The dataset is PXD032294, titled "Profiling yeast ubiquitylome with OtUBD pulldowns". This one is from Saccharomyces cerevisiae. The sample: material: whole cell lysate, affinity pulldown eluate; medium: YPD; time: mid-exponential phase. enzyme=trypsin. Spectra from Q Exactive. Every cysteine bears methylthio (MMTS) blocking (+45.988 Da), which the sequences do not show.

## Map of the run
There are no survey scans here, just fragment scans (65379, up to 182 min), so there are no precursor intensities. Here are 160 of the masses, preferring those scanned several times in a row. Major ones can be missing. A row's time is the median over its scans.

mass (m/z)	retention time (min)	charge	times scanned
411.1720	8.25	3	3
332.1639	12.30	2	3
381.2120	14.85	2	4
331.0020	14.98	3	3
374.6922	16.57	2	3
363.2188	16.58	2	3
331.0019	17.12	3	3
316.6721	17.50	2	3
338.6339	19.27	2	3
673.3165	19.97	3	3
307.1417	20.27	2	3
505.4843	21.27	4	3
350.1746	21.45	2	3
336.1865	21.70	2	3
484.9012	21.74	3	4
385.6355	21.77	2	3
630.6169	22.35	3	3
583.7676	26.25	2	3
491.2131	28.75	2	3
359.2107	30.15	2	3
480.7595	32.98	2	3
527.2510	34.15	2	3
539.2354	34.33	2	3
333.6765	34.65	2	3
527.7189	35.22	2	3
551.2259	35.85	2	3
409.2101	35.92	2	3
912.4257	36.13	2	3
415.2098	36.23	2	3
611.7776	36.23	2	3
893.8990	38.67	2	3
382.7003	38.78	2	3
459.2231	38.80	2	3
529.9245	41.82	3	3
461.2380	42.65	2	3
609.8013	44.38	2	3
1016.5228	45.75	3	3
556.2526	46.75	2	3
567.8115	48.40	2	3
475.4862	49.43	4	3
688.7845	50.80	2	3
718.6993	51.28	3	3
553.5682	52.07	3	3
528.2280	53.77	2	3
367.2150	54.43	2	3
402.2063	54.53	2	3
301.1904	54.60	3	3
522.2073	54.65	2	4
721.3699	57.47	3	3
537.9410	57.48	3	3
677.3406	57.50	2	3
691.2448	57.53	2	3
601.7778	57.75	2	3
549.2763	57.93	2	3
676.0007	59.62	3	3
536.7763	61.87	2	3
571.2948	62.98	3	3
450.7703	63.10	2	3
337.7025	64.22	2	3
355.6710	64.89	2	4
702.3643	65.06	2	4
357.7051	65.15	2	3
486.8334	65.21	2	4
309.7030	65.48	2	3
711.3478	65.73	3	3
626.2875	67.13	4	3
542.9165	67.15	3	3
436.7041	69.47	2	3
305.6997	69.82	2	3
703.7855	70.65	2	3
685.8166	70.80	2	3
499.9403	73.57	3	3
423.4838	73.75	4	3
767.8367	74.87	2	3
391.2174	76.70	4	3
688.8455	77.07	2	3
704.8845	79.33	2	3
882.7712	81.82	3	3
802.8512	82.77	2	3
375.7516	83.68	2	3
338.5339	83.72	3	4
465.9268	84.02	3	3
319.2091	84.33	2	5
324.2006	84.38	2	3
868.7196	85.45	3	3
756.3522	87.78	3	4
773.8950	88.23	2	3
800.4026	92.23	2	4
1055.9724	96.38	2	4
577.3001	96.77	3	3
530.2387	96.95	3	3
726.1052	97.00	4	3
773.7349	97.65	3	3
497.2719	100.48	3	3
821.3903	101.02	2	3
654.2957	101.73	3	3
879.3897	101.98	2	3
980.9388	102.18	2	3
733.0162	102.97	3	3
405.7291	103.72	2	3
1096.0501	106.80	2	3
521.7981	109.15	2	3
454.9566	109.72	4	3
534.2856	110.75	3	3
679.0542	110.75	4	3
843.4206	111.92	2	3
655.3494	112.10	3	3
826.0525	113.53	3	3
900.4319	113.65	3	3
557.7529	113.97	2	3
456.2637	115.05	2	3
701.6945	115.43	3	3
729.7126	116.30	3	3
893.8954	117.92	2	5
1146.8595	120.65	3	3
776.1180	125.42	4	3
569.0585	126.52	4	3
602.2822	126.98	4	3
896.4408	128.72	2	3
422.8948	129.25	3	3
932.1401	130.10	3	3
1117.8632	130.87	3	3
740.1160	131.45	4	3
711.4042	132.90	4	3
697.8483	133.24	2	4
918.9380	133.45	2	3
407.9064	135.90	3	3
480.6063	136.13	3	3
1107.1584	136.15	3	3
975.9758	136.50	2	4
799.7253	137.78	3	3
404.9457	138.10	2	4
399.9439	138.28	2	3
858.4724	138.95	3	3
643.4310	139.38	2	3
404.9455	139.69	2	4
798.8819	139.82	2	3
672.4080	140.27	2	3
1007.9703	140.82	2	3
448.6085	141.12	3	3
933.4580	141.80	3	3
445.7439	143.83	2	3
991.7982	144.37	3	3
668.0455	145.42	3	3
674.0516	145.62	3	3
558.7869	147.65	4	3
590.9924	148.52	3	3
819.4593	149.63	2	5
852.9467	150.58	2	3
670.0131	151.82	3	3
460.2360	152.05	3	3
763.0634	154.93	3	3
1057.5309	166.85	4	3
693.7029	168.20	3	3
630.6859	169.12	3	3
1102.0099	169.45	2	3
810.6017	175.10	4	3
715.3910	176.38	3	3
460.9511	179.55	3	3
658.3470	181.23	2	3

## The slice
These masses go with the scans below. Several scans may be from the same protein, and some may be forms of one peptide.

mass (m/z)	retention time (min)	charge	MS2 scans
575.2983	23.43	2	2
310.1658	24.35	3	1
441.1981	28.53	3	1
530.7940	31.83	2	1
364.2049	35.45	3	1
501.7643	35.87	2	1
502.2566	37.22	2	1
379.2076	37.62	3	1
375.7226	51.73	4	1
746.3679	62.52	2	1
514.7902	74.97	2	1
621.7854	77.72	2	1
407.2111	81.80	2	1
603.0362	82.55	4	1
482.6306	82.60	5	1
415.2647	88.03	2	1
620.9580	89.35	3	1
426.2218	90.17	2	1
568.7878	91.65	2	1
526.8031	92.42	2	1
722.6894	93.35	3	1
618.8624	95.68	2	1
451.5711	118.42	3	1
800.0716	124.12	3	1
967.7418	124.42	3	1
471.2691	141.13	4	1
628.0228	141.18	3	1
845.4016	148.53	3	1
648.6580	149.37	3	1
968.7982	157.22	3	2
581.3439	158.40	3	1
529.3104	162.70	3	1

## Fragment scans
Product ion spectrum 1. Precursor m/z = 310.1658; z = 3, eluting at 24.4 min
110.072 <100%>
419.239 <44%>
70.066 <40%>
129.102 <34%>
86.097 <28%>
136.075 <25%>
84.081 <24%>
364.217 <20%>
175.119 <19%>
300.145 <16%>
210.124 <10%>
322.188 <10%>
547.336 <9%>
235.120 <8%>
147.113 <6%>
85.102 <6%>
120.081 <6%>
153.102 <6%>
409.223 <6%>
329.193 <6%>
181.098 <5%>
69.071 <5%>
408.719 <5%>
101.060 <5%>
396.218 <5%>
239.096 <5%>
Peak annotations: 175.119 is y1, 322.188 is y2, 419.239 is y3, 210.124 is y3(2+), 547.336 is y4, 396.218 is y6(2+), 235.120 is b2, 364.217 is y6-CH4SO(2+), 70.066 is immonium P, 84.081 is immonium K-NH3, 110.072 is immonium H, 120.081 is immonium F
Candidates:
- HPM(ox)KPFR (prob. 99%)

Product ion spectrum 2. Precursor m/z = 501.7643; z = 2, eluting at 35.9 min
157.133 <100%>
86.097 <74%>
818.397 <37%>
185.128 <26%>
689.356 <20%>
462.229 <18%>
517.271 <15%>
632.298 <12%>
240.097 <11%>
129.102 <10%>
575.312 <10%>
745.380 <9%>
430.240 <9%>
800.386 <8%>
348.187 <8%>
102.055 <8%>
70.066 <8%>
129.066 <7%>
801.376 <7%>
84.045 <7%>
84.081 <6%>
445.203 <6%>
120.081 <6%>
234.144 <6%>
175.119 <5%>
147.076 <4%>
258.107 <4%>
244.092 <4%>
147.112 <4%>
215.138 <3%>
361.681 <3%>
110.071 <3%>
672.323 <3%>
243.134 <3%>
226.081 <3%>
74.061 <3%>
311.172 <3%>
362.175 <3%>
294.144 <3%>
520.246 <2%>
Peak annotations: 147.112 is y1, 234.144 is y2, 348.187 is y3, 462.229 is y4, 575.312 is y5, 689.356 is y6, 818.397 is y7, 185.128 is b2, 129.102 is y1-H2O, 445.203 is y4-NH3, 672.323 is y6-NH3, 800.386 is y7-H2O, 801.376 is y7-NH3, 157.133 is a2, 215.138 is int(IE-CO), 226.081 is int(EN-H2O), 243.134 is int(IE), 244.092 is int(EN), 84.045 is immonium E-H2O, 84.081 is immonium K-NH3, 86.097 is immonium L/I, 102.055 is immonium E
Candidates:
- AIENINNSK (prob. 99%)

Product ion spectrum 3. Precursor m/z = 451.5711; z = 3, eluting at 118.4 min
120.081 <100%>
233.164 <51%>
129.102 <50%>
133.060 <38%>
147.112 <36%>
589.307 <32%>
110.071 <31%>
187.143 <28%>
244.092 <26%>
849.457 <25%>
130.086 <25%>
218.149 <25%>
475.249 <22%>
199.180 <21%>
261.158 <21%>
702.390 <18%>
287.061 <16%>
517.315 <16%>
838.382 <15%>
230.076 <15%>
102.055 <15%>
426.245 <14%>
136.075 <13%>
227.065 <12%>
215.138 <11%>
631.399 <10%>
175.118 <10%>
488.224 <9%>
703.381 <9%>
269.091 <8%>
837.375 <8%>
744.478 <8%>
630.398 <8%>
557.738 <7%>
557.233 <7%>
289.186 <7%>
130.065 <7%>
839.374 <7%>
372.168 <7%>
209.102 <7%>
Peak annotations: 147.112 is y1, 218.149 is y2, 289.186 is y3, 426.245 is y4, 589.307 is y5, 702.390 is y6, 849.457 is y7, 244.092 is b2, 129.102 is y1-H2O, 130.086 is y1-NH3, 227.065 is b2-NH3, 209.102 is int(HA), 233.164 is int(FL-CO), 261.158 is int(FL), 372.168 is int(YHA), 110.071 is immonium H, 120.081 is immonium F, 136.075 is immonium Y
Candidates:
- DQFLFIYHAAK (prob. 99%)

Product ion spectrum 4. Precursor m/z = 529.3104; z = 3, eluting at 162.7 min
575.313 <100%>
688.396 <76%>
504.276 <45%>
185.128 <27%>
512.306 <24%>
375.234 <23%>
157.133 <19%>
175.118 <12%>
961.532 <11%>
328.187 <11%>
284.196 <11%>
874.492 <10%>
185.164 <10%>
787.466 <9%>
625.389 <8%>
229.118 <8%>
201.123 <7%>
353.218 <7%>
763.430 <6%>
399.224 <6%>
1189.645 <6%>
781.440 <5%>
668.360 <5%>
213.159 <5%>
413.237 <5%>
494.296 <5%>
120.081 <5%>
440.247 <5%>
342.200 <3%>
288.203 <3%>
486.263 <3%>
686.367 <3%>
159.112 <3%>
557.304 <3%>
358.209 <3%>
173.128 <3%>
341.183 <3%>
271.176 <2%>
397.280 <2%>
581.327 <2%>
Peak annotations: 175.118 is y1, 288.203 is y2, 375.234 is y3, 504.276 is y4, 575.313 is y5, 688.396 is y6, 787.466 is y7, 874.492 is y8, 961.532 is y9, 1189.645 is y11, 185.128 is b2, 284.196 is b3, 397.280 is b4, 512.306 is b5, 625.389 is b6, 271.176 is y2-NH3, 358.209 is y3-NH3, 486.263 is y4-H2O, 557.304 is y5-H2O, 494.296 is b5-H2O, 781.440 is b8-H2O, 157.133 is a2, 173.128 is int(IS-CO), 185.164 is int(VI-CO), 201.123 is int(IS), 213.159 is int(VI), 229.118 is int(ID), 328.187 is int(VID), 342.200 is int(IDI), 399.224 is int(AVID), 413.237 is int(VLAE)
Candidates:
- LAVIDISSVLAESIR (prob. 99%)

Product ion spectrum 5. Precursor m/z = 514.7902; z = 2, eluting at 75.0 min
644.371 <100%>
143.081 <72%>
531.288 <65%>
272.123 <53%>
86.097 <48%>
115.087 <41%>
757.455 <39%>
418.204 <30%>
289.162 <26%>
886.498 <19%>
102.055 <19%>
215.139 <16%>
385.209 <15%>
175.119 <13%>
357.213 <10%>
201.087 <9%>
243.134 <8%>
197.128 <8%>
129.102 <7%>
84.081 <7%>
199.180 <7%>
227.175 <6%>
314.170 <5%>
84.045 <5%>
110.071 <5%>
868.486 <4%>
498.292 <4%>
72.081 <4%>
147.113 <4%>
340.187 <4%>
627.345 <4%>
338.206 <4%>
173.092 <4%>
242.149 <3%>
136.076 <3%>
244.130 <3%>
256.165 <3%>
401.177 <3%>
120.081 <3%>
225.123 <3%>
Peak annotations: 175.119 is y1, 289.162 is y2, 418.204 is y3, 531.288 is y4, 644.371 is y5, 757.455 is y6, 886.498 is y7, 143.081 is b2, 272.123 is b3, 385.209 is b4, 498.292 is b5, 401.177 is y3-NH3, 627.345 is y5-NH3, 868.486 is y7-H2O, 115.087 is a2, 244.130 is a3, 357.213 is a4, 173.092 is int(AE-CO), 199.180 is int(IL-CO), 201.087 is int(AE), 215.139 is int(EI-CO), 225.123 is int(EI-H2O), 227.175 is int(IL), 243.134 is int(EI), 314.170 is int(AEI), 84.045 is immonium E-H2O, 86.097 is immonium L/I, 102.055 is immonium E
Candidates:
- AAEILLENR (prob. 99%)

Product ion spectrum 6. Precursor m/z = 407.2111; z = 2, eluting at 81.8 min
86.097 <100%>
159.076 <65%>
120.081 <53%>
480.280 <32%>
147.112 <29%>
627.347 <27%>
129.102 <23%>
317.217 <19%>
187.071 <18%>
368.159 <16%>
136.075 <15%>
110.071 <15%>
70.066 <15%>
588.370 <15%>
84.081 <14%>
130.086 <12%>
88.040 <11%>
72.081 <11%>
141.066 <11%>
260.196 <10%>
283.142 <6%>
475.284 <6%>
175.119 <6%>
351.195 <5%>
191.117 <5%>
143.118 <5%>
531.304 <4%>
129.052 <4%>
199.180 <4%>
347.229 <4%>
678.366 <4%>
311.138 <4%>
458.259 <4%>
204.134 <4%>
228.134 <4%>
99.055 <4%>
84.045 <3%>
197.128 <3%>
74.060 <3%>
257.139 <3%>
Peak annotations: 147.112 is y1, 260.196 is y2, 317.217 is y3, 480.280 is y4, 627.347 is y5, 187.071 is b2, 129.102 is y1-H2O, 130.086 is y1-NH3, 88.040 is a1, 159.076 is a2, 283.142 is int(FY-CO), 311.138 is int(FY), 368.159 is int(FYG), 84.081 is immonium K-NH3, 86.097 is immonium L/I, 120.081 is immonium F, 136.075 is immonium Y
Candidates:
- DAFYGLK (prob. 99%)

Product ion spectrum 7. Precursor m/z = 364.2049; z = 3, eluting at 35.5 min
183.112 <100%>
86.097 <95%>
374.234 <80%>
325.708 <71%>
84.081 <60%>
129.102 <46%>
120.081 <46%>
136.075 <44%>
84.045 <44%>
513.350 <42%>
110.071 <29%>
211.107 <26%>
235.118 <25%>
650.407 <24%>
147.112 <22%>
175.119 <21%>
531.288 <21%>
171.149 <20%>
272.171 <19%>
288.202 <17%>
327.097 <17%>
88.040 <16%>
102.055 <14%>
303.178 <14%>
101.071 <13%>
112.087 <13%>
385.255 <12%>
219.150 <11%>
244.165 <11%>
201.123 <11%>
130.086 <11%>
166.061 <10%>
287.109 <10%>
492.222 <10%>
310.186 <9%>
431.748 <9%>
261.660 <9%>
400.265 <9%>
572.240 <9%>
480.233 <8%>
Peak annotations: 147.112 is y1, 244.165 is y2, 400.265 is y3, 513.350 is y4, 650.407 is y5, 325.708 is y5(2+), 374.234 is y6(2+), 431.748 is y7(2+), 129.102 is y1-H2O, 130.086 is y1-NH3, 211.107 is b2-H2O, 102.055 is a1, 201.123 is a2, 235.118 is int(PH), 84.045 is immonium E-H2O, 84.081 is immonium K-NH3, 86.097 is immonium L/I, 88.040 is immonium D, 110.071 is immonium H, 112.087 is immonium R-NH3
Candidates:
- EVDPHLRPK (prob. 99%)

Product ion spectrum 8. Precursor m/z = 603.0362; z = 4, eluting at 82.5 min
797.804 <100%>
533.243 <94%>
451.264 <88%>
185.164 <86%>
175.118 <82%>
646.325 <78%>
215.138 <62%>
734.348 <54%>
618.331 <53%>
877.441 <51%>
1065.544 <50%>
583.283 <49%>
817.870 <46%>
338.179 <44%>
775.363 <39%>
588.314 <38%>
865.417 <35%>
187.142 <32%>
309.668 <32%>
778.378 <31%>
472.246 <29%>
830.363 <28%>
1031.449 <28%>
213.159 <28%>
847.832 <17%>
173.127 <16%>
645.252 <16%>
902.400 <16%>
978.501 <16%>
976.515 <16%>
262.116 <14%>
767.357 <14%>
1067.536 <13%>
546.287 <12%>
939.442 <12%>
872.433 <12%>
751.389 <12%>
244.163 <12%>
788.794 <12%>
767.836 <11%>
Peak annotations: 175.118 is y1, 338.179 is y2, 451.264 is y3, 588.314 is y4, 751.389 is y5, 865.417 is y6, 978.501 is y7, 1065.544 is y8, 767.357 is y12(2+), 817.870 is y13(2+), 533.243 is b4, 646.325 is b5, 775.363 is b6, 734.348 is y5-NH3, 902.400 is b15-H2O(2+), 618.331 is a5
Candidates:
- FRDNIETSEDHSLNYHIYR (prob. 99%)

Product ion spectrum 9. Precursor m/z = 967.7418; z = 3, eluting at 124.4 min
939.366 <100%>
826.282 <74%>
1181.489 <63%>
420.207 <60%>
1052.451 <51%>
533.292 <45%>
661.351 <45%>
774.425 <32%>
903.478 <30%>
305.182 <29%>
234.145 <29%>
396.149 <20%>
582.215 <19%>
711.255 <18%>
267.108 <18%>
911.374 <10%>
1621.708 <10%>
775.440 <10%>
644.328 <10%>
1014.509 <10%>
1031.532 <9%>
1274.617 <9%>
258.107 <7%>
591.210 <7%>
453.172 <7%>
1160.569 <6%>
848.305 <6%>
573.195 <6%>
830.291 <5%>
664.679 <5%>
Peak annotations: -
Candidates: not identified

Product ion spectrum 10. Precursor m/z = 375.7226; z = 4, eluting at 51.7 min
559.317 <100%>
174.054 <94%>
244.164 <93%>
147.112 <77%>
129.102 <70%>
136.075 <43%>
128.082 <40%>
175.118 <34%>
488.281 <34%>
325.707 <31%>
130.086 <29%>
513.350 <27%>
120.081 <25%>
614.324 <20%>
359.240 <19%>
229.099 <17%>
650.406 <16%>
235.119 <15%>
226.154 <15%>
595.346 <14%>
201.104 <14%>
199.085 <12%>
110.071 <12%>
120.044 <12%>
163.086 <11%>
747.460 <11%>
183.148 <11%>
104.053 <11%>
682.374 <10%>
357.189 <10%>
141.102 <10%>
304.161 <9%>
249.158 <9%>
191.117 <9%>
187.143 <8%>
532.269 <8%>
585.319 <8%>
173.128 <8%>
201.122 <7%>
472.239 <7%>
Compared with scan 7, the neutral mass is about 409.27 Da heavier. Shared peaks include that scan's y1, y2, y4, y5 and y5(2+).
Peak annotations: 147.112 is y1, 244.164 is y2, 513.350 is y4, 650.406 is y5, 325.707 is y5(2+), 747.460 is y6, 129.102 is y1-H2O, 130.086 is y1-NH3, 226.154 is y2-H2O, 141.102 is a2, 472.239 is int(KEVD), 682.374 is int(PLKEVD), 110.071 is immonium H
Candidates:
- APLKEVDPHLRPK (prob. 90%)

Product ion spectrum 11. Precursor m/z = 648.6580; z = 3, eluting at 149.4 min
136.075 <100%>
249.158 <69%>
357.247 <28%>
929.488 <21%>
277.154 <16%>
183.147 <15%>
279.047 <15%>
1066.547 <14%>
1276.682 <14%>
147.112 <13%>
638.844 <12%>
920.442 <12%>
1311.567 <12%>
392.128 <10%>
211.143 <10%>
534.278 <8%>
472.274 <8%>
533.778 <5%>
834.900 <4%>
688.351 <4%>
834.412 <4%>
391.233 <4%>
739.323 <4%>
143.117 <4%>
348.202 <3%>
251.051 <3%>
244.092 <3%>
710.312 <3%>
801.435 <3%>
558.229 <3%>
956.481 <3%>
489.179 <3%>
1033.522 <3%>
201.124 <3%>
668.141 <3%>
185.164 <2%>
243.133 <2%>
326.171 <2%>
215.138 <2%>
Peak annotations: 147.112 is y1, 357.247 is y3, 472.274 is y4, 688.351 is y6, 801.435 is y7, 929.488 is y9, 1066.547 is y10, 533.778 is y10(2+), 1276.682 is y12, 638.844 is y12(2+), 834.412 is y15(2+), 277.154 is b2, 249.158 is a2, 183.147 is int(LP-CO), 211.143 is int(LP), 215.138 is int(IT), 243.133 is int(EL), 251.051 is int(CE-CO), 279.047 is int(CE), 326.171 is int(DPI), 348.202 is int(PIH), 392.128 is int(LCE), 489.179 is int(CELP), 136.075 is immonium Y
Candidates:
- YLCELPIHGAITDDPIK (prob. 99%)

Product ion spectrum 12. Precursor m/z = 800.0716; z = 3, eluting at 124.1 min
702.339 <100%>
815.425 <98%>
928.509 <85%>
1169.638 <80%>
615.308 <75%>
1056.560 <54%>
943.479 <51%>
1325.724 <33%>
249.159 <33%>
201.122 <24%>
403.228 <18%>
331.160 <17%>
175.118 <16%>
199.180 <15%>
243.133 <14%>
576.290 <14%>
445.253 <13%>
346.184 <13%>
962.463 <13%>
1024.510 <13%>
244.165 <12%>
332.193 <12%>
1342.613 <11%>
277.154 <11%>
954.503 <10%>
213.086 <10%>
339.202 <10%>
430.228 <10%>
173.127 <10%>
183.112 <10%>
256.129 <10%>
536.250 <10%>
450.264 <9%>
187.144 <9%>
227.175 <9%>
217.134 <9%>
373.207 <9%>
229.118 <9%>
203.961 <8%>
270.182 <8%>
Peak annotations: 332.193 is y4, 403.228 is y5, 615.308 is y7, 702.339 is y8, 815.425 is y9, 928.509 is y10, 277.154 is b2, 1024.510 is b8, 201.122 is y2-NH3, 249.159 is a2, 199.180 is int(II-CO), 213.086 is int(PD), 227.175 is int(II)
Candidates:
- YIKENVNYMDSIIISPDAGGAK (prob. 90%)

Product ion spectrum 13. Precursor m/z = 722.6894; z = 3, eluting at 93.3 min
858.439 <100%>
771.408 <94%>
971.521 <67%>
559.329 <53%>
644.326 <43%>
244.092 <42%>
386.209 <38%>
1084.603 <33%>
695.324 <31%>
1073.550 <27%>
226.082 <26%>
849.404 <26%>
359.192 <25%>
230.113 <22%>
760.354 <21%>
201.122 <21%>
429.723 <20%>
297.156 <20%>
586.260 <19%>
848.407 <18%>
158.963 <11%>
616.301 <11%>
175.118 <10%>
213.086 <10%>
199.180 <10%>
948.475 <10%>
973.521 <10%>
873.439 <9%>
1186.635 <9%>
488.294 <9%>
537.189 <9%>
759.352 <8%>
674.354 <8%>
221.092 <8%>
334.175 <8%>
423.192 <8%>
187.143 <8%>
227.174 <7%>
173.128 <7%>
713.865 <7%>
Peak annotations: 175.118 is y1, 488.294 is y5, 559.329 is y6, 674.354 is y7, 771.408 is y8, 386.209 is y8(2+), 858.439 is y9, 429.723 is y9(2+), 971.521 is y10, 1084.603 is y11, 244.092 is b2, 226.082 is b2-H2O, 173.128 is int(SI-CO), 199.180 is int(II-CO), 201.122 is int(SI), 213.086 is int(PD), 227.174 is int(II)
Candidates:
- ENVNYM(ox)DSIIISPDAGGAKR (prob. 90%)

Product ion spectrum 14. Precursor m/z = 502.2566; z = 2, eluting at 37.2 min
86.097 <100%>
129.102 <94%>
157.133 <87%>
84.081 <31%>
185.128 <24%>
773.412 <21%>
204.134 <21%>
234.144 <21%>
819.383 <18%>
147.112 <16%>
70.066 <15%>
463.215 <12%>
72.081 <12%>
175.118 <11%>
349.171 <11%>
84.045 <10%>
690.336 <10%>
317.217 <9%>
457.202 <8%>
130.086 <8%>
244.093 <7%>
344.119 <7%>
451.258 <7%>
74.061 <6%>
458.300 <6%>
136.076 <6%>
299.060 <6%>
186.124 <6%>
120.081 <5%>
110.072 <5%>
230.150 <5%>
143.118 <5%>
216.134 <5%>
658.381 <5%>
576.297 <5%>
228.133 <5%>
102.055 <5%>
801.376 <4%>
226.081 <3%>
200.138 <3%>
Compared with scan 2, the neutral mass is about 0.98 Da heavier. Recurring here: that scan's b2, y1 and y2. Moved by the same mass: that scan's y3 to 349.171, y4 to 463.215, y5 to 576.297, y6 to 690.336, y7 to 819.383.
Peak annotations: 147.112 is y1, 234.144 is y2, 349.171 is y3, 463.215 is y4, 576.297 is y5, 690.336 is y6, 819.383 is y7, 185.128 is b2, 129.102 is y1-H2O, 130.086 is y1-NH3, 216.134 is y2-H2O, 801.376 is y7-H2O, 157.133 is a2, 200.138 is int(NI-CO), 226.081 is int(EN-H2O), 228.133 is int(NI), 244.093 is int(EN), 457.202 is int(NINN(deam)), 84.045 is immonium E-H2O, 84.081 is immonium K-NH3, 86.097 is immonium L/I, 102.055 is immonium E
Candidates:
- AIENINN(deam)SK (prob. 98%)

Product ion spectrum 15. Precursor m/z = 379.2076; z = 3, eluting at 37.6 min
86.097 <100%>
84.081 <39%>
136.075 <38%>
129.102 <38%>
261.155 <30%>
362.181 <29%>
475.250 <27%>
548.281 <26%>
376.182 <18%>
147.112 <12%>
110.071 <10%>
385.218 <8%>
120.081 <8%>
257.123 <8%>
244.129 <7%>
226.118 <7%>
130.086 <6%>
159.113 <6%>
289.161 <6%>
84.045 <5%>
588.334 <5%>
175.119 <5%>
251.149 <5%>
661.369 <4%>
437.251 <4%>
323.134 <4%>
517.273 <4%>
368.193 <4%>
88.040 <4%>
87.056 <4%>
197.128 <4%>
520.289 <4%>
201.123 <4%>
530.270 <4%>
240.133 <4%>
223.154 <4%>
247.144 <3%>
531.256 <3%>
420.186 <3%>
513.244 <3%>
Peak annotations: 147.112 is y1, 261.155 is y2, 376.182 is y3, 475.250 is y4, 588.334 is y5, 385.218 is b4, 548.281 is b5, 661.369 is b6, 129.102 is y1-H2O, 130.086 is y1-NH3, 244.129 is y2-NH3, 240.133 is b2-NH3, 120.081 is b2-H2O(2+), 368.193 is b4-NH3, 530.270 is b5-H2O, 531.256 is b5-NH3, 520.289 is a5, 257.123 is int(QGA), 420.186 is int(QGAY), 84.045 is immonium Q-NH3, 84.081 is immonium K-NH3, 86.097 is immonium L/I, 87.056 is immonium N, 88.040 is immonium D, 136.075 is immonium Y
Candidates:
- KQGAYIVDNK (prob. 99%)

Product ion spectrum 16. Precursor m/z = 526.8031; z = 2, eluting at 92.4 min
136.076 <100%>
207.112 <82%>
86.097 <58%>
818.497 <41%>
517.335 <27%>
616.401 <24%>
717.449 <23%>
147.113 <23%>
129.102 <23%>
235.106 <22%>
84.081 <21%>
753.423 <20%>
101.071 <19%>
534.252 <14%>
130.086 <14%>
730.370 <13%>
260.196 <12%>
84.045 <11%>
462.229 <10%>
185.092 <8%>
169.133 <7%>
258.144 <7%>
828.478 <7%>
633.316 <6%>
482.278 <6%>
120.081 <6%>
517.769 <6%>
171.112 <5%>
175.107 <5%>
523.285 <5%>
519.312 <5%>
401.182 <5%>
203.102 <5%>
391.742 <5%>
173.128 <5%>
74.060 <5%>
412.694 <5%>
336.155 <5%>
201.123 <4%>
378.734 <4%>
Peak annotations: 147.113 is y1, 260.196 is y2, 517.335 is y5, 616.401 is y6, 717.449 is y7, 818.497 is y8, 235.106 is b2, 336.155 is b3, 129.102 is y1-H2O, 130.086 is y1-NH3, 482.278 is y9-H2O(2+), 207.112 is a2, 173.128 is int(TV-CO), 175.107 is int(TT-CO), 185.092 is int(TT-H2O), 201.123 is int(TV), 203.102 is int(TT), 258.144 is int(TVG), 74.060 is immonium T, 84.081 is immonium K-NH3, 86.097 is immonium L/I, 136.076 is immonium Y
Candidates:
- AYTTVGSILK (prob. 99%)

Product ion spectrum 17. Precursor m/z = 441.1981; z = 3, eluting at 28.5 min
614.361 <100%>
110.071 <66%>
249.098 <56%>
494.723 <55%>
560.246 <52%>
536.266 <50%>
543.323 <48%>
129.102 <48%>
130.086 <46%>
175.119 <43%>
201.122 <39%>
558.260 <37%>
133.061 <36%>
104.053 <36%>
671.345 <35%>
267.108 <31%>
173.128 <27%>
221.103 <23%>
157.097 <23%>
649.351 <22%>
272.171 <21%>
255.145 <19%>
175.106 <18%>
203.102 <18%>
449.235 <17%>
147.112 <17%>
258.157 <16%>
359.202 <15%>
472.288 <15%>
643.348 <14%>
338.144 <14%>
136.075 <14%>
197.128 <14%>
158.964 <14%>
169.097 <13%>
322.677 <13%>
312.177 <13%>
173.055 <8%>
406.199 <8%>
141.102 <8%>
Peak annotations: 175.119 is y1, 272.171 is y2, 258.157 is y4(2+), 322.677 is y5(2+), 494.723 is y9(2+), 560.246 is y10(2+), 203.102 is b2, 255.145 is y2-NH3, 175.106 is a2, 104.053 is immonium M
Candidates:
- TTMGGDDESRPR (prob. 99%)
Likely also present: EHAALSPR, charge 2, m/z 440.74; its peaks: 267.108 is b2, 338.144 is b3, 359.202 is y3, 472.288 is y4, 543.323 is y5, 614.361 is y6

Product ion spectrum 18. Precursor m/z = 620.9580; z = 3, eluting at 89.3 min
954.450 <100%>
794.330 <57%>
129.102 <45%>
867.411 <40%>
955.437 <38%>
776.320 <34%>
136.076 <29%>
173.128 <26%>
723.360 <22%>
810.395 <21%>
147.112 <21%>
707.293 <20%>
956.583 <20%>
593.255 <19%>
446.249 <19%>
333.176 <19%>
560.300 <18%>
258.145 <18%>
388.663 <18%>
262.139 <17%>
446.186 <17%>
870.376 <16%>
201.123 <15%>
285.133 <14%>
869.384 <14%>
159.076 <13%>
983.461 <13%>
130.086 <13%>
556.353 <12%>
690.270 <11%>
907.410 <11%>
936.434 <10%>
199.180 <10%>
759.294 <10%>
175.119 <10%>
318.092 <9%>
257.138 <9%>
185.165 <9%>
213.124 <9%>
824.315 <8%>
Peak annotations: 147.112 is y1, 262.139 is y2, 333.176 is y3, 560.300 is y5, 723.360 is y6, 810.395 is y7, 867.411 is y8, 954.450 is y9, 446.186 is b4, 593.255 is b5, 707.293 is b6, 794.330 is b7, 907.410 is b8, 129.102 is y1-H2O, 130.086 is y1-NH3, 936.434 is y9-H2O, 690.270 is b6-NH3, 776.320 is b7-H2O, 388.663 is b7-H2O(2+), 173.128 is int(SL-CO), 201.123 is int(SL), 258.145 is int(LSG), 318.092 is int(SDD), 136.076 is immonium Y
Candidates:
- KSDDFNSLSGSYNLADK (prob. 99%)

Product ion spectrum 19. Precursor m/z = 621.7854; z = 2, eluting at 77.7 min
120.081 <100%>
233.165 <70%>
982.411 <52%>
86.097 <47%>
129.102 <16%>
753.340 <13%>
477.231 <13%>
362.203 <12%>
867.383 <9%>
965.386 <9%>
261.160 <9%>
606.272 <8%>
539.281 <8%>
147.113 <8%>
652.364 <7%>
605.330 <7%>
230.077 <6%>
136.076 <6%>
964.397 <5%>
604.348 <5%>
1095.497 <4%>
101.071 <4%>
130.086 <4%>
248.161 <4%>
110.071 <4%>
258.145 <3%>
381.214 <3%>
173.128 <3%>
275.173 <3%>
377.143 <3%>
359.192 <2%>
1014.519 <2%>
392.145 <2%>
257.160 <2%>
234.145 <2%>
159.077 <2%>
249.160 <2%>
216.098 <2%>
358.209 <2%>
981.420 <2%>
Peak annotations: -
Candidates: unknown

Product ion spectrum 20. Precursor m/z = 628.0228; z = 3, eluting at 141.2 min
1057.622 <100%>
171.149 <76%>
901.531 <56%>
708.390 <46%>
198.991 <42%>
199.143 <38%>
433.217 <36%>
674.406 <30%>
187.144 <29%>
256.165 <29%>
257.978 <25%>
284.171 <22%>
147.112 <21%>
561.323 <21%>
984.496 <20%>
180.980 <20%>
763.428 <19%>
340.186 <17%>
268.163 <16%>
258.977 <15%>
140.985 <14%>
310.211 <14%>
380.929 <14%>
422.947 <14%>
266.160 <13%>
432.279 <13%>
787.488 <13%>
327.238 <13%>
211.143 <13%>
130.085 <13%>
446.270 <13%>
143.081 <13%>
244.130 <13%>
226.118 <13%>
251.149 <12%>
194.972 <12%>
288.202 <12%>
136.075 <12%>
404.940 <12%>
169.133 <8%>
Peak annotations: 147.112 is y1, 284.171 is y2, 763.428 is y13(2+), 143.081 is b2, 244.130 is b3, 130.085 is y1-NH3, 266.160 is y2-H2O, 226.118 is b3-H2O
Candidates:
- AATLADRLDLNFALIHK (prob. 90%)

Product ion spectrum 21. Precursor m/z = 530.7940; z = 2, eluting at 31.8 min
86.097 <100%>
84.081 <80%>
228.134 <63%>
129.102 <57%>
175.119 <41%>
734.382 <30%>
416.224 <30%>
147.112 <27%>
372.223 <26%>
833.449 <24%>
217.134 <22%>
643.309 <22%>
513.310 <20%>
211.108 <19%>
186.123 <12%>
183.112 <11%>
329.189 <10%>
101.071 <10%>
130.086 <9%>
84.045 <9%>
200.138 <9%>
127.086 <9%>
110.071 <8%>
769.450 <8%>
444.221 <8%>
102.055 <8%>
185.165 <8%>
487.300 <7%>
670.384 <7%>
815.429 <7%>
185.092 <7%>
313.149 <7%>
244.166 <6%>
Peak annotations: 147.112 is y1, 372.223 is y3, 734.382 is y6, 833.449 is y7, 228.134 is b2, 129.102 is y1-H2O, 130.086 is y1-NH3, 670.384 is y6-CH4SO, 769.450 is y7-CH4SO, 815.429 is y7-H2O, 211.108 is b2-NH3, 200.138 is a2, 84.045 is immonium Q-NH3, 84.081 is immonium K-NH3, 86.097 is immonium L/I, 101.071 is immonium Q
Candidates:
- LNVSM(ox)KPQK (prob. 99%)

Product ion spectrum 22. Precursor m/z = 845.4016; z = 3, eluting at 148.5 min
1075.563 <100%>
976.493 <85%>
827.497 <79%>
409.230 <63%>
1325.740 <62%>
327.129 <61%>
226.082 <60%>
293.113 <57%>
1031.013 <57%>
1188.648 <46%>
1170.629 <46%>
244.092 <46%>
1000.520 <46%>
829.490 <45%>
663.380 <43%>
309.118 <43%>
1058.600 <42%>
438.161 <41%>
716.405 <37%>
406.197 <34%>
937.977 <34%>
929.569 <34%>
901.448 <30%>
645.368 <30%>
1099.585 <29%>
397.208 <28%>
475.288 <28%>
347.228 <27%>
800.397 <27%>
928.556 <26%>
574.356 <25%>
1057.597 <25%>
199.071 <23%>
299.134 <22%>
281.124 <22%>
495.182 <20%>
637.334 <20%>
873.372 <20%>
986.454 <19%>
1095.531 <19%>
Peak annotations: 347.228 is y3, 475.288 is y4, 574.356 is y5, 827.497 is y8, 976.493 is y9, 1075.563 is y10, 1188.648 is y11, 937.977 is y17(2+), 1031.013 is y19(2+), 1095.531 is y20(2+), 244.092 is b2, 1170.629 is y11-H2O, 226.082 is b2-H2O, 327.129 is b3-H2O, 293.113 is int(EY)
Candidates:
- ENTEGEYSGIEHIVCPGVVQSIK (prob. 99%)
Likely also present: ESFPGLEVIAGNVVTR, charge 2, m/z 844.45; its peaks: 645.368 is y6, 716.405 is y7, 829.490 is y8, 928.556 is y9, 1057.597 is y10

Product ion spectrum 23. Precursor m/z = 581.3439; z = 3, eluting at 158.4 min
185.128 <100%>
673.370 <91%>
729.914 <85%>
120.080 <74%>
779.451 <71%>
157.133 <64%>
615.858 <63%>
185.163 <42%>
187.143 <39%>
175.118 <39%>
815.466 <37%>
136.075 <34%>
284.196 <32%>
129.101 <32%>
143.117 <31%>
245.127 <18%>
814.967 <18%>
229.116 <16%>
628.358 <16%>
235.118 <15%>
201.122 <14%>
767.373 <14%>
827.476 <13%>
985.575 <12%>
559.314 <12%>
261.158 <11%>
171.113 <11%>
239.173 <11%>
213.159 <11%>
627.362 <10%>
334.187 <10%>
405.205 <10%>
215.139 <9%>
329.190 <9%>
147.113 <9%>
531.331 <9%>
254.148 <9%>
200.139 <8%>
Against scan 4, the neutral mass is about 156.10 Da heavier. Shared peaks include that scan's b2, b3 and y1. Shifted by that mass: scan 4's y3 to 531.331 (y4 here).
Peak annotations: 175.118 is y1, 531.331 is y4, 559.314 is y10(2+), 615.858 is y11(2+), 673.370 is y12(2+), 729.914 is y13(2+), 779.451 is y14(2+), 814.967 is y15(2+), 185.128 is b2, 284.196 is b3, 827.476 is y7-NH3, 157.133 is a2, 143.117 is int(AV-CO), 171.113 is int(AV), 185.163 is int(VI-CO), 201.122 is int(IS), 213.159 is int(VI), 229.116 is int(ID)
Candidates:
- LAVIDISSVLAESIRR (prob. 99%)

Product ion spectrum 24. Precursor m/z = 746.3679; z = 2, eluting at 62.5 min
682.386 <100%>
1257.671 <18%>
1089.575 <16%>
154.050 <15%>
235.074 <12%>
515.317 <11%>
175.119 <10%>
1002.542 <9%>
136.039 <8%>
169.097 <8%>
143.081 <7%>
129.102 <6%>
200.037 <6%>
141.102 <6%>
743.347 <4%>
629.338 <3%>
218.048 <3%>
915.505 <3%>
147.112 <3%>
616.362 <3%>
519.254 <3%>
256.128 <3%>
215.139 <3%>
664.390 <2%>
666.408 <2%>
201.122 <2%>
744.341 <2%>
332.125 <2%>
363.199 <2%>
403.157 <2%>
Peak annotations: 147.112 is y1, 515.317 is y5, 616.362 is y6, 915.505 is y9, 1002.542 is y10, 1089.575 is y11, 1257.671 is y13, 629.338 is y13(2+), 235.074 is b2, 332.125 is b3, 403.157 is b4, 129.102 is y1-H2O, 201.122 is y2-NH3, 256.128 is int(PAS)
Candidates:
- SM(ox)PASSGLETPVTAK (prob. 99%)

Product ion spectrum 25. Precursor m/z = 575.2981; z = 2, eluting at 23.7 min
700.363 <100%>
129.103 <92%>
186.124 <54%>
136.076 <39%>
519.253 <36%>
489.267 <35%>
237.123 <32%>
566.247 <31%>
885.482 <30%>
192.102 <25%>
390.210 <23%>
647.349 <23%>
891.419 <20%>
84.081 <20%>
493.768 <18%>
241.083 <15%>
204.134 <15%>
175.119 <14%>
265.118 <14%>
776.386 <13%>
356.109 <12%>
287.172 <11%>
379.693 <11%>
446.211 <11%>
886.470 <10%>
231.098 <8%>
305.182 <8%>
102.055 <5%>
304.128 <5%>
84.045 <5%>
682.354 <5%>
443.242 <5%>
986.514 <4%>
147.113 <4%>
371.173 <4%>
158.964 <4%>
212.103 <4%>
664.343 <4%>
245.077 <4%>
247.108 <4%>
Peak annotations: 147.113 is y1, 204.134 is y2, 305.182 is y3, 489.267 is y5, 700.363 is y7, 885.482 is y9, 443.242 is y9(2+), 493.768 is y10(2+), 265.118 is b2, 379.693 is b7(2+), 129.103 is y1-H2O, 186.124 is y2-H2O, 287.172 is y3-H2O, 682.354 is y7-H2O, 247.108 is b2-H2O, 304.128 is b3-H2O, 237.123 is a2, 212.103 is int(PN), 84.081 is immonium K-NH3, 136.076 is immonium Y
Candidates:
- YTGKPNPSTGK (prob. 99%)

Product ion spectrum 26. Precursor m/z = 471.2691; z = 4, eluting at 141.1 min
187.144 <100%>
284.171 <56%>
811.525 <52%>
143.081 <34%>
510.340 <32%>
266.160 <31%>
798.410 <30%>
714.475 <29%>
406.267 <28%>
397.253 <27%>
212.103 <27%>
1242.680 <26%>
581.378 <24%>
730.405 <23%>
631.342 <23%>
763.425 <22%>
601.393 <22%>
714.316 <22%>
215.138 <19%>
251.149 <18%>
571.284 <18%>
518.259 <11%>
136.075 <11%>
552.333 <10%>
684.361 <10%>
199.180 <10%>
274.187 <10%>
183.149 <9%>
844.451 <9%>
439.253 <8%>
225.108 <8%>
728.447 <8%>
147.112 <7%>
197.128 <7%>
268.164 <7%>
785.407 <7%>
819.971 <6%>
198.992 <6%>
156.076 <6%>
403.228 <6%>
The same neutral mass as scan 20, in a different charge state and at about the same time. Recurring here: scan 20's b2, y1, y2 and y13(2+).
Peak annotations: 147.112 is y1, 284.171 is y2, 397.253 is y3, 510.340 is y4, 581.378 is y5, 728.447 is y6, 763.425 is y13(2+), 819.971 is y14(2+), 143.081 is b2, 266.160 is y2-H2O
Candidates:
- AATLADRLDLNFALIHK (prob. 99%)

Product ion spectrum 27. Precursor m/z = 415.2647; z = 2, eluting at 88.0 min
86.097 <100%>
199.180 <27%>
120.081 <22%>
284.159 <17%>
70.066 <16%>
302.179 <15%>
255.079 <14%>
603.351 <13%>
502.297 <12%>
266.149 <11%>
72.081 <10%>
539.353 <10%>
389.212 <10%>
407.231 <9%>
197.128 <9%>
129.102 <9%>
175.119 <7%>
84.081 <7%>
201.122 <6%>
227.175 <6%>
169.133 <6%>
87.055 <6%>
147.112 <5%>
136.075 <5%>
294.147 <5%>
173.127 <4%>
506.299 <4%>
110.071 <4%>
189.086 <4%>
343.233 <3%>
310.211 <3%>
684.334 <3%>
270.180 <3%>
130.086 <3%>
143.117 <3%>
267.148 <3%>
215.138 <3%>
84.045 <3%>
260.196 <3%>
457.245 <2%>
Peak annotations: 147.112 is y1, 294.147 is y2, 407.231 is y3, 506.299 is y4, 603.351 is y5, 302.179 is y5(2+), 227.175 is b2, 129.102 is y1-H2O, 130.086 is y1-NH3, 343.233 is y3-CH4SO, 539.353 is y5-CH4SO, 270.180 is y5-CH4SO(2+), 199.180 is a2, 169.133 is int(PV-CO), 197.128 is int(PV), 310.211 is int(LPV), 457.245 is int(PVLM(ox)), 70.066 is immonium P, 72.081 is immonium V, 84.081 is immonium K-NH3, 86.097 is immonium L/I
Candidates:
- LLPVLM(ox)K (prob. 99%)

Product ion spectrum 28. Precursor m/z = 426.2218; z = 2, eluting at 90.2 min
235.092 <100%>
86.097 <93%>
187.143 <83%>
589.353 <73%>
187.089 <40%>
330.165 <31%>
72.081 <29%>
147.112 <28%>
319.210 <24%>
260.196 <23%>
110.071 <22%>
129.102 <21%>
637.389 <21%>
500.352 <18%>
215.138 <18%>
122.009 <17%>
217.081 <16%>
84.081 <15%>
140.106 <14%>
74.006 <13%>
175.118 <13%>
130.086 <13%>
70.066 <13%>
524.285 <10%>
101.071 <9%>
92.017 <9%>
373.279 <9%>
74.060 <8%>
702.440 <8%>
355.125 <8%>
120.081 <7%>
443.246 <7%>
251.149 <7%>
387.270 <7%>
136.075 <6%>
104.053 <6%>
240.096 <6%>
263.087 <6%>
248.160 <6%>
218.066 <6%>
Peak annotations: 147.112 is y1, 260.196 is y2, 373.279 is y3, 589.353 is y5, 702.440 is y6, 263.087 is b2, 129.102 is y1-H2O, 130.086 is y1-NH3, 122.009 is a1, 235.092 is a2, 217.081 is int(SE), 330.165 is int(LSE), 443.246 is int(LSEI), 84.081 is immonium K-NH3, 86.097 is immonium L/I
Candidates:
- CLSEIIK (prob. 99%)

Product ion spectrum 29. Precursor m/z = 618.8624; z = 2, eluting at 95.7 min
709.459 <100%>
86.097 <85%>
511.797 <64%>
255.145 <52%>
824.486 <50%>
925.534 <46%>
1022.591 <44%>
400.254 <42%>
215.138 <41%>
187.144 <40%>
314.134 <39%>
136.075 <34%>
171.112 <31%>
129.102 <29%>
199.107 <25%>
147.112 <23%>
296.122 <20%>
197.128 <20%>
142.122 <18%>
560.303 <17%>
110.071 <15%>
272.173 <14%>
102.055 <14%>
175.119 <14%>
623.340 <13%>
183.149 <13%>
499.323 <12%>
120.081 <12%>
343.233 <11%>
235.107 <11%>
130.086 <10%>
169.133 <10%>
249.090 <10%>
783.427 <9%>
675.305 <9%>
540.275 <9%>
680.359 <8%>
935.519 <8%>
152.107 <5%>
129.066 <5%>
Peak annotations: 147.112 is y1, 343.233 is y3, 400.254 is y4, 499.323 is y5, 709.459 is y7, 824.486 is y8, 925.534 is y9, 1022.591 is y10, 511.797 is y10(2+), 215.138 is b2, 129.102 is y1-H2O, 130.086 is y1-NH3, 197.128 is b2-H2O, 187.144 is a2, 171.112 is int(TP-CO), 199.107 is int(TP), 296.122 is int(PTD-H2O), 314.134 is int(PTD), 623.340 is int(PTDPLV), 86.097 is immonium L/I
Candidates:
- LTPTDPLVGPVK (prob. 99%)

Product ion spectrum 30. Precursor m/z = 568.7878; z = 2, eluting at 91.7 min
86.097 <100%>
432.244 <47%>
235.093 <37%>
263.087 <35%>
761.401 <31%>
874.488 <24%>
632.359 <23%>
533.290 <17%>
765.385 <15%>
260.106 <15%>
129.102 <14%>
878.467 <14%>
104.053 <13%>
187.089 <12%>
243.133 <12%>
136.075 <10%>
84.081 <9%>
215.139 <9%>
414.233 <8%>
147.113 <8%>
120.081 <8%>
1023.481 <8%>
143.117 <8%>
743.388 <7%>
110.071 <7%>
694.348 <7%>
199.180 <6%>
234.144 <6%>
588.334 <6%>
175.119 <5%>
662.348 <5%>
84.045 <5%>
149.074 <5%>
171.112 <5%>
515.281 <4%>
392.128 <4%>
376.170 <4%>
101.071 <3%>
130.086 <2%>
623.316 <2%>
Peak annotations: 147.113 is y1, 234.144 is y2, 432.244 is y4, 533.290 is y5, 632.359 is y6, 761.401 is y7, 874.488 is y8, 1023.481 is y9, 263.087 is b2, 376.170 is b3, 129.102 is y1-H2O, 130.086 is y1-NH3, 414.233 is y4-H2O, 515.281 is y5-H2O, 743.388 is y7-H2O, 235.093 is a2, 215.139 is int(IE-CO), 243.133 is int(IE), 392.128 is int(CIE), 84.045 is immonium E-H2O, 84.081 is immonium K-NH3, 86.097 is immonium L/I
Candidates:
- LCIEVTPTSK (prob. 99%)

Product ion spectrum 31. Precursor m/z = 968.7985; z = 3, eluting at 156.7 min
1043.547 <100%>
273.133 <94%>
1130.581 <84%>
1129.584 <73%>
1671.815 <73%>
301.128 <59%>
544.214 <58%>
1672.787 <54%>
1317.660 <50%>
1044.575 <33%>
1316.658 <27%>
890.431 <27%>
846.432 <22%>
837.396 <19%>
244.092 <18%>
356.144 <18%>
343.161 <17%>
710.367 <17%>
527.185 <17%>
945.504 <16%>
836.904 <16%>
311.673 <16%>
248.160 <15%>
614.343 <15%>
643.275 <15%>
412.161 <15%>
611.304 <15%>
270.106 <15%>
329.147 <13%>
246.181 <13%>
Peak annotations: 248.160 is y2, 611.304 is y5, 710.367 is y6, 1043.547 is y9, 1130.581 is y10, 1316.658 is y11, 301.128 is b2, 544.214 is b4, 643.275 is b5, 412.161 is b3-NH3, 527.185 is b4-NH3, 273.133 is a2, 244.092 is int(QD), 343.161 is int(QDV), 356.144 is int(PEE)
Candidates:
- NWQDVIYVTNPEEWSPHVVYEATK (prob. 90%)

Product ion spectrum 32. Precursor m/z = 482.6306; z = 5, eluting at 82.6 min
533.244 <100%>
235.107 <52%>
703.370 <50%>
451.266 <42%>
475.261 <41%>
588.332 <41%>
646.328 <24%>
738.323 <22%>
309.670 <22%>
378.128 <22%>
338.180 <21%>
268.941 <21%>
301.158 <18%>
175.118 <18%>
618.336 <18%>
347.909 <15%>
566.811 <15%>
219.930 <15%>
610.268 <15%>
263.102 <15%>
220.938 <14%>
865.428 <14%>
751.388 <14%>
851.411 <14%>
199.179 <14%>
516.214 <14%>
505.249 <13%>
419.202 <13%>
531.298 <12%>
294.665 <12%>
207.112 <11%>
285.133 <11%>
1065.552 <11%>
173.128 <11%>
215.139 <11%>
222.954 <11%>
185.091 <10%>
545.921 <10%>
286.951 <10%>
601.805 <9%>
Same neutral mass as scan 8, in a different charge state and at about the same time. The peaks in common include that scan's b4, b5, y1, y2, y3, y5, y6 and y8.
Peak annotations: 175.118 is y1, 338.180 is y2, 451.266 is y3, 294.665 is y4(2+), 751.388 is y5, 865.428 is y6, 1065.552 is y8, 601.805 is y9(2+), 419.202 is b3, 533.244 is b4, 646.328 is b5, 516.214 is b4-NH3, 505.249 is a4, 618.336 is a5
Candidates:
- FRDNIETSEDHSLNYHIYR (prob. 99%)

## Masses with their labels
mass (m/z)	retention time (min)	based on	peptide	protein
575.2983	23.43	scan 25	YTGKPNPSTGK	IDH2
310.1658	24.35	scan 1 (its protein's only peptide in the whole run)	HPM(ox)KPFR	HOS2 (rests on one peptide)
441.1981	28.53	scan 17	TTMGGDDESRPR	BMS1
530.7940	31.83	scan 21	LNVSM(ox)KPQK	RLI1
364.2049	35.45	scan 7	EVDPHLRPK	CHS3
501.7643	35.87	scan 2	AIENINNSK	PRS3
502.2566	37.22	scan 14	AIENINN(deam)SK	PRS3
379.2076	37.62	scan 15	KQGAYIVDNK	CHS3
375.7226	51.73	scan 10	APLKEVDPHLRPK	CHS3
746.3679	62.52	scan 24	SM(ox)PASSGLETPVTAK	HMG2
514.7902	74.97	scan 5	AAEILLENR	PRS3
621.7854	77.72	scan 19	unknown	-
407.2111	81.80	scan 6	DAFYGLK	CHS3
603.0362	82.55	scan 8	FRDNIETSEDHSLNYHIYR	ENP1
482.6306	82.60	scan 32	FRDNIETSEDHSLNYHIYR	ENP1
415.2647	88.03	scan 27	LLPVLM(ox)K	PGC1
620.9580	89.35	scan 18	KSDDFNSLSGSYNLADK	ENP1
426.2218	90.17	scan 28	CLSEIIK	CHS3
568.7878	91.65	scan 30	LCIEVTPTSK	RLI1
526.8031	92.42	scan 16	AYTTVGSILK	ENP1
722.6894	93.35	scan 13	ENVNYM(ox)DSIIISPDAGGAKR	PRS3
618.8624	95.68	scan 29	LTPTDPLVGPVK	PTP1
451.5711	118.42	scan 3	DQFLFIYHAAK	PTP1
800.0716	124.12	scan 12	YIKENVNYMDSIIISPDAGGAK	PRS3
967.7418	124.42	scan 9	unknown	-
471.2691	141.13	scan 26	AATLADRLDLNFALIHK	PRS3
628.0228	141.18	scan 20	AATLADRLDLNFALIHK	PRS3
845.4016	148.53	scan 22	ENTEGEYSGIEHIVCPGVVQSIK	IDH2
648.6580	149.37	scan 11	YLCELPIHGAITDDPIK	PGC1
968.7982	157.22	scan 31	NWQDVIYVTNPEEWSPHVVYEATK	ENP1
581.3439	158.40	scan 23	LAVIDISSVLAESIRR	PRS3
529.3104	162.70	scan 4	LAVIDISSVLAESIR	PRS3

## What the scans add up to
- Scans 2, 4, 5, 12, 13, 14, 20, 23 and 26: 7 peptides of Ribose-phosphate pyrophosphokinase 3 (PRS3, P38689). These scans cover residues 157-196, 234-242, 259-267 and 289-304 of its 320 residues.
- Scans 3 and 29: 2 peptides of Tyrosine-protein phosphatase 1 (PTP1, P25044). These scans cover residues 198-209 and 316-326 of its 335 residues.
- Scans 6, 7, 10, 15 and 28: 5 peptides of Chitin synthase 3 (CHS3, P29465). These scans cover residues 351-357, 431-437, 483-492 and 512-524 of its 1165 residues.
- Scans 8, 16, 18, 31 and 32: 4 peptides of Essential nuclear protein 1 (ENP1, P38333). These scans cover residues 146-162, 213-222, 241-264 and 287-305 of its 483 residues.
- Scans 11 and 27: 2 peptides of Phosphatidylglycerol phospholipase C (PGC1, Q08959). These scans cover residues 206-212 and 230-246 of its 321 residues.
- Scans 21 and 30: 2 peptides of Translation initiation factor RLI1 (RLI1, Q03195). These scans cover residues 37-46 and 413-421 of its 608 residues.
- Scans 22 and 25: 2 peptides of Isocitrate dehydrogenase [NAD] subunit 2, mitochondrial (IDH2, P28241). These scans cover residues 26-36 and 151-173 of its 369 residues.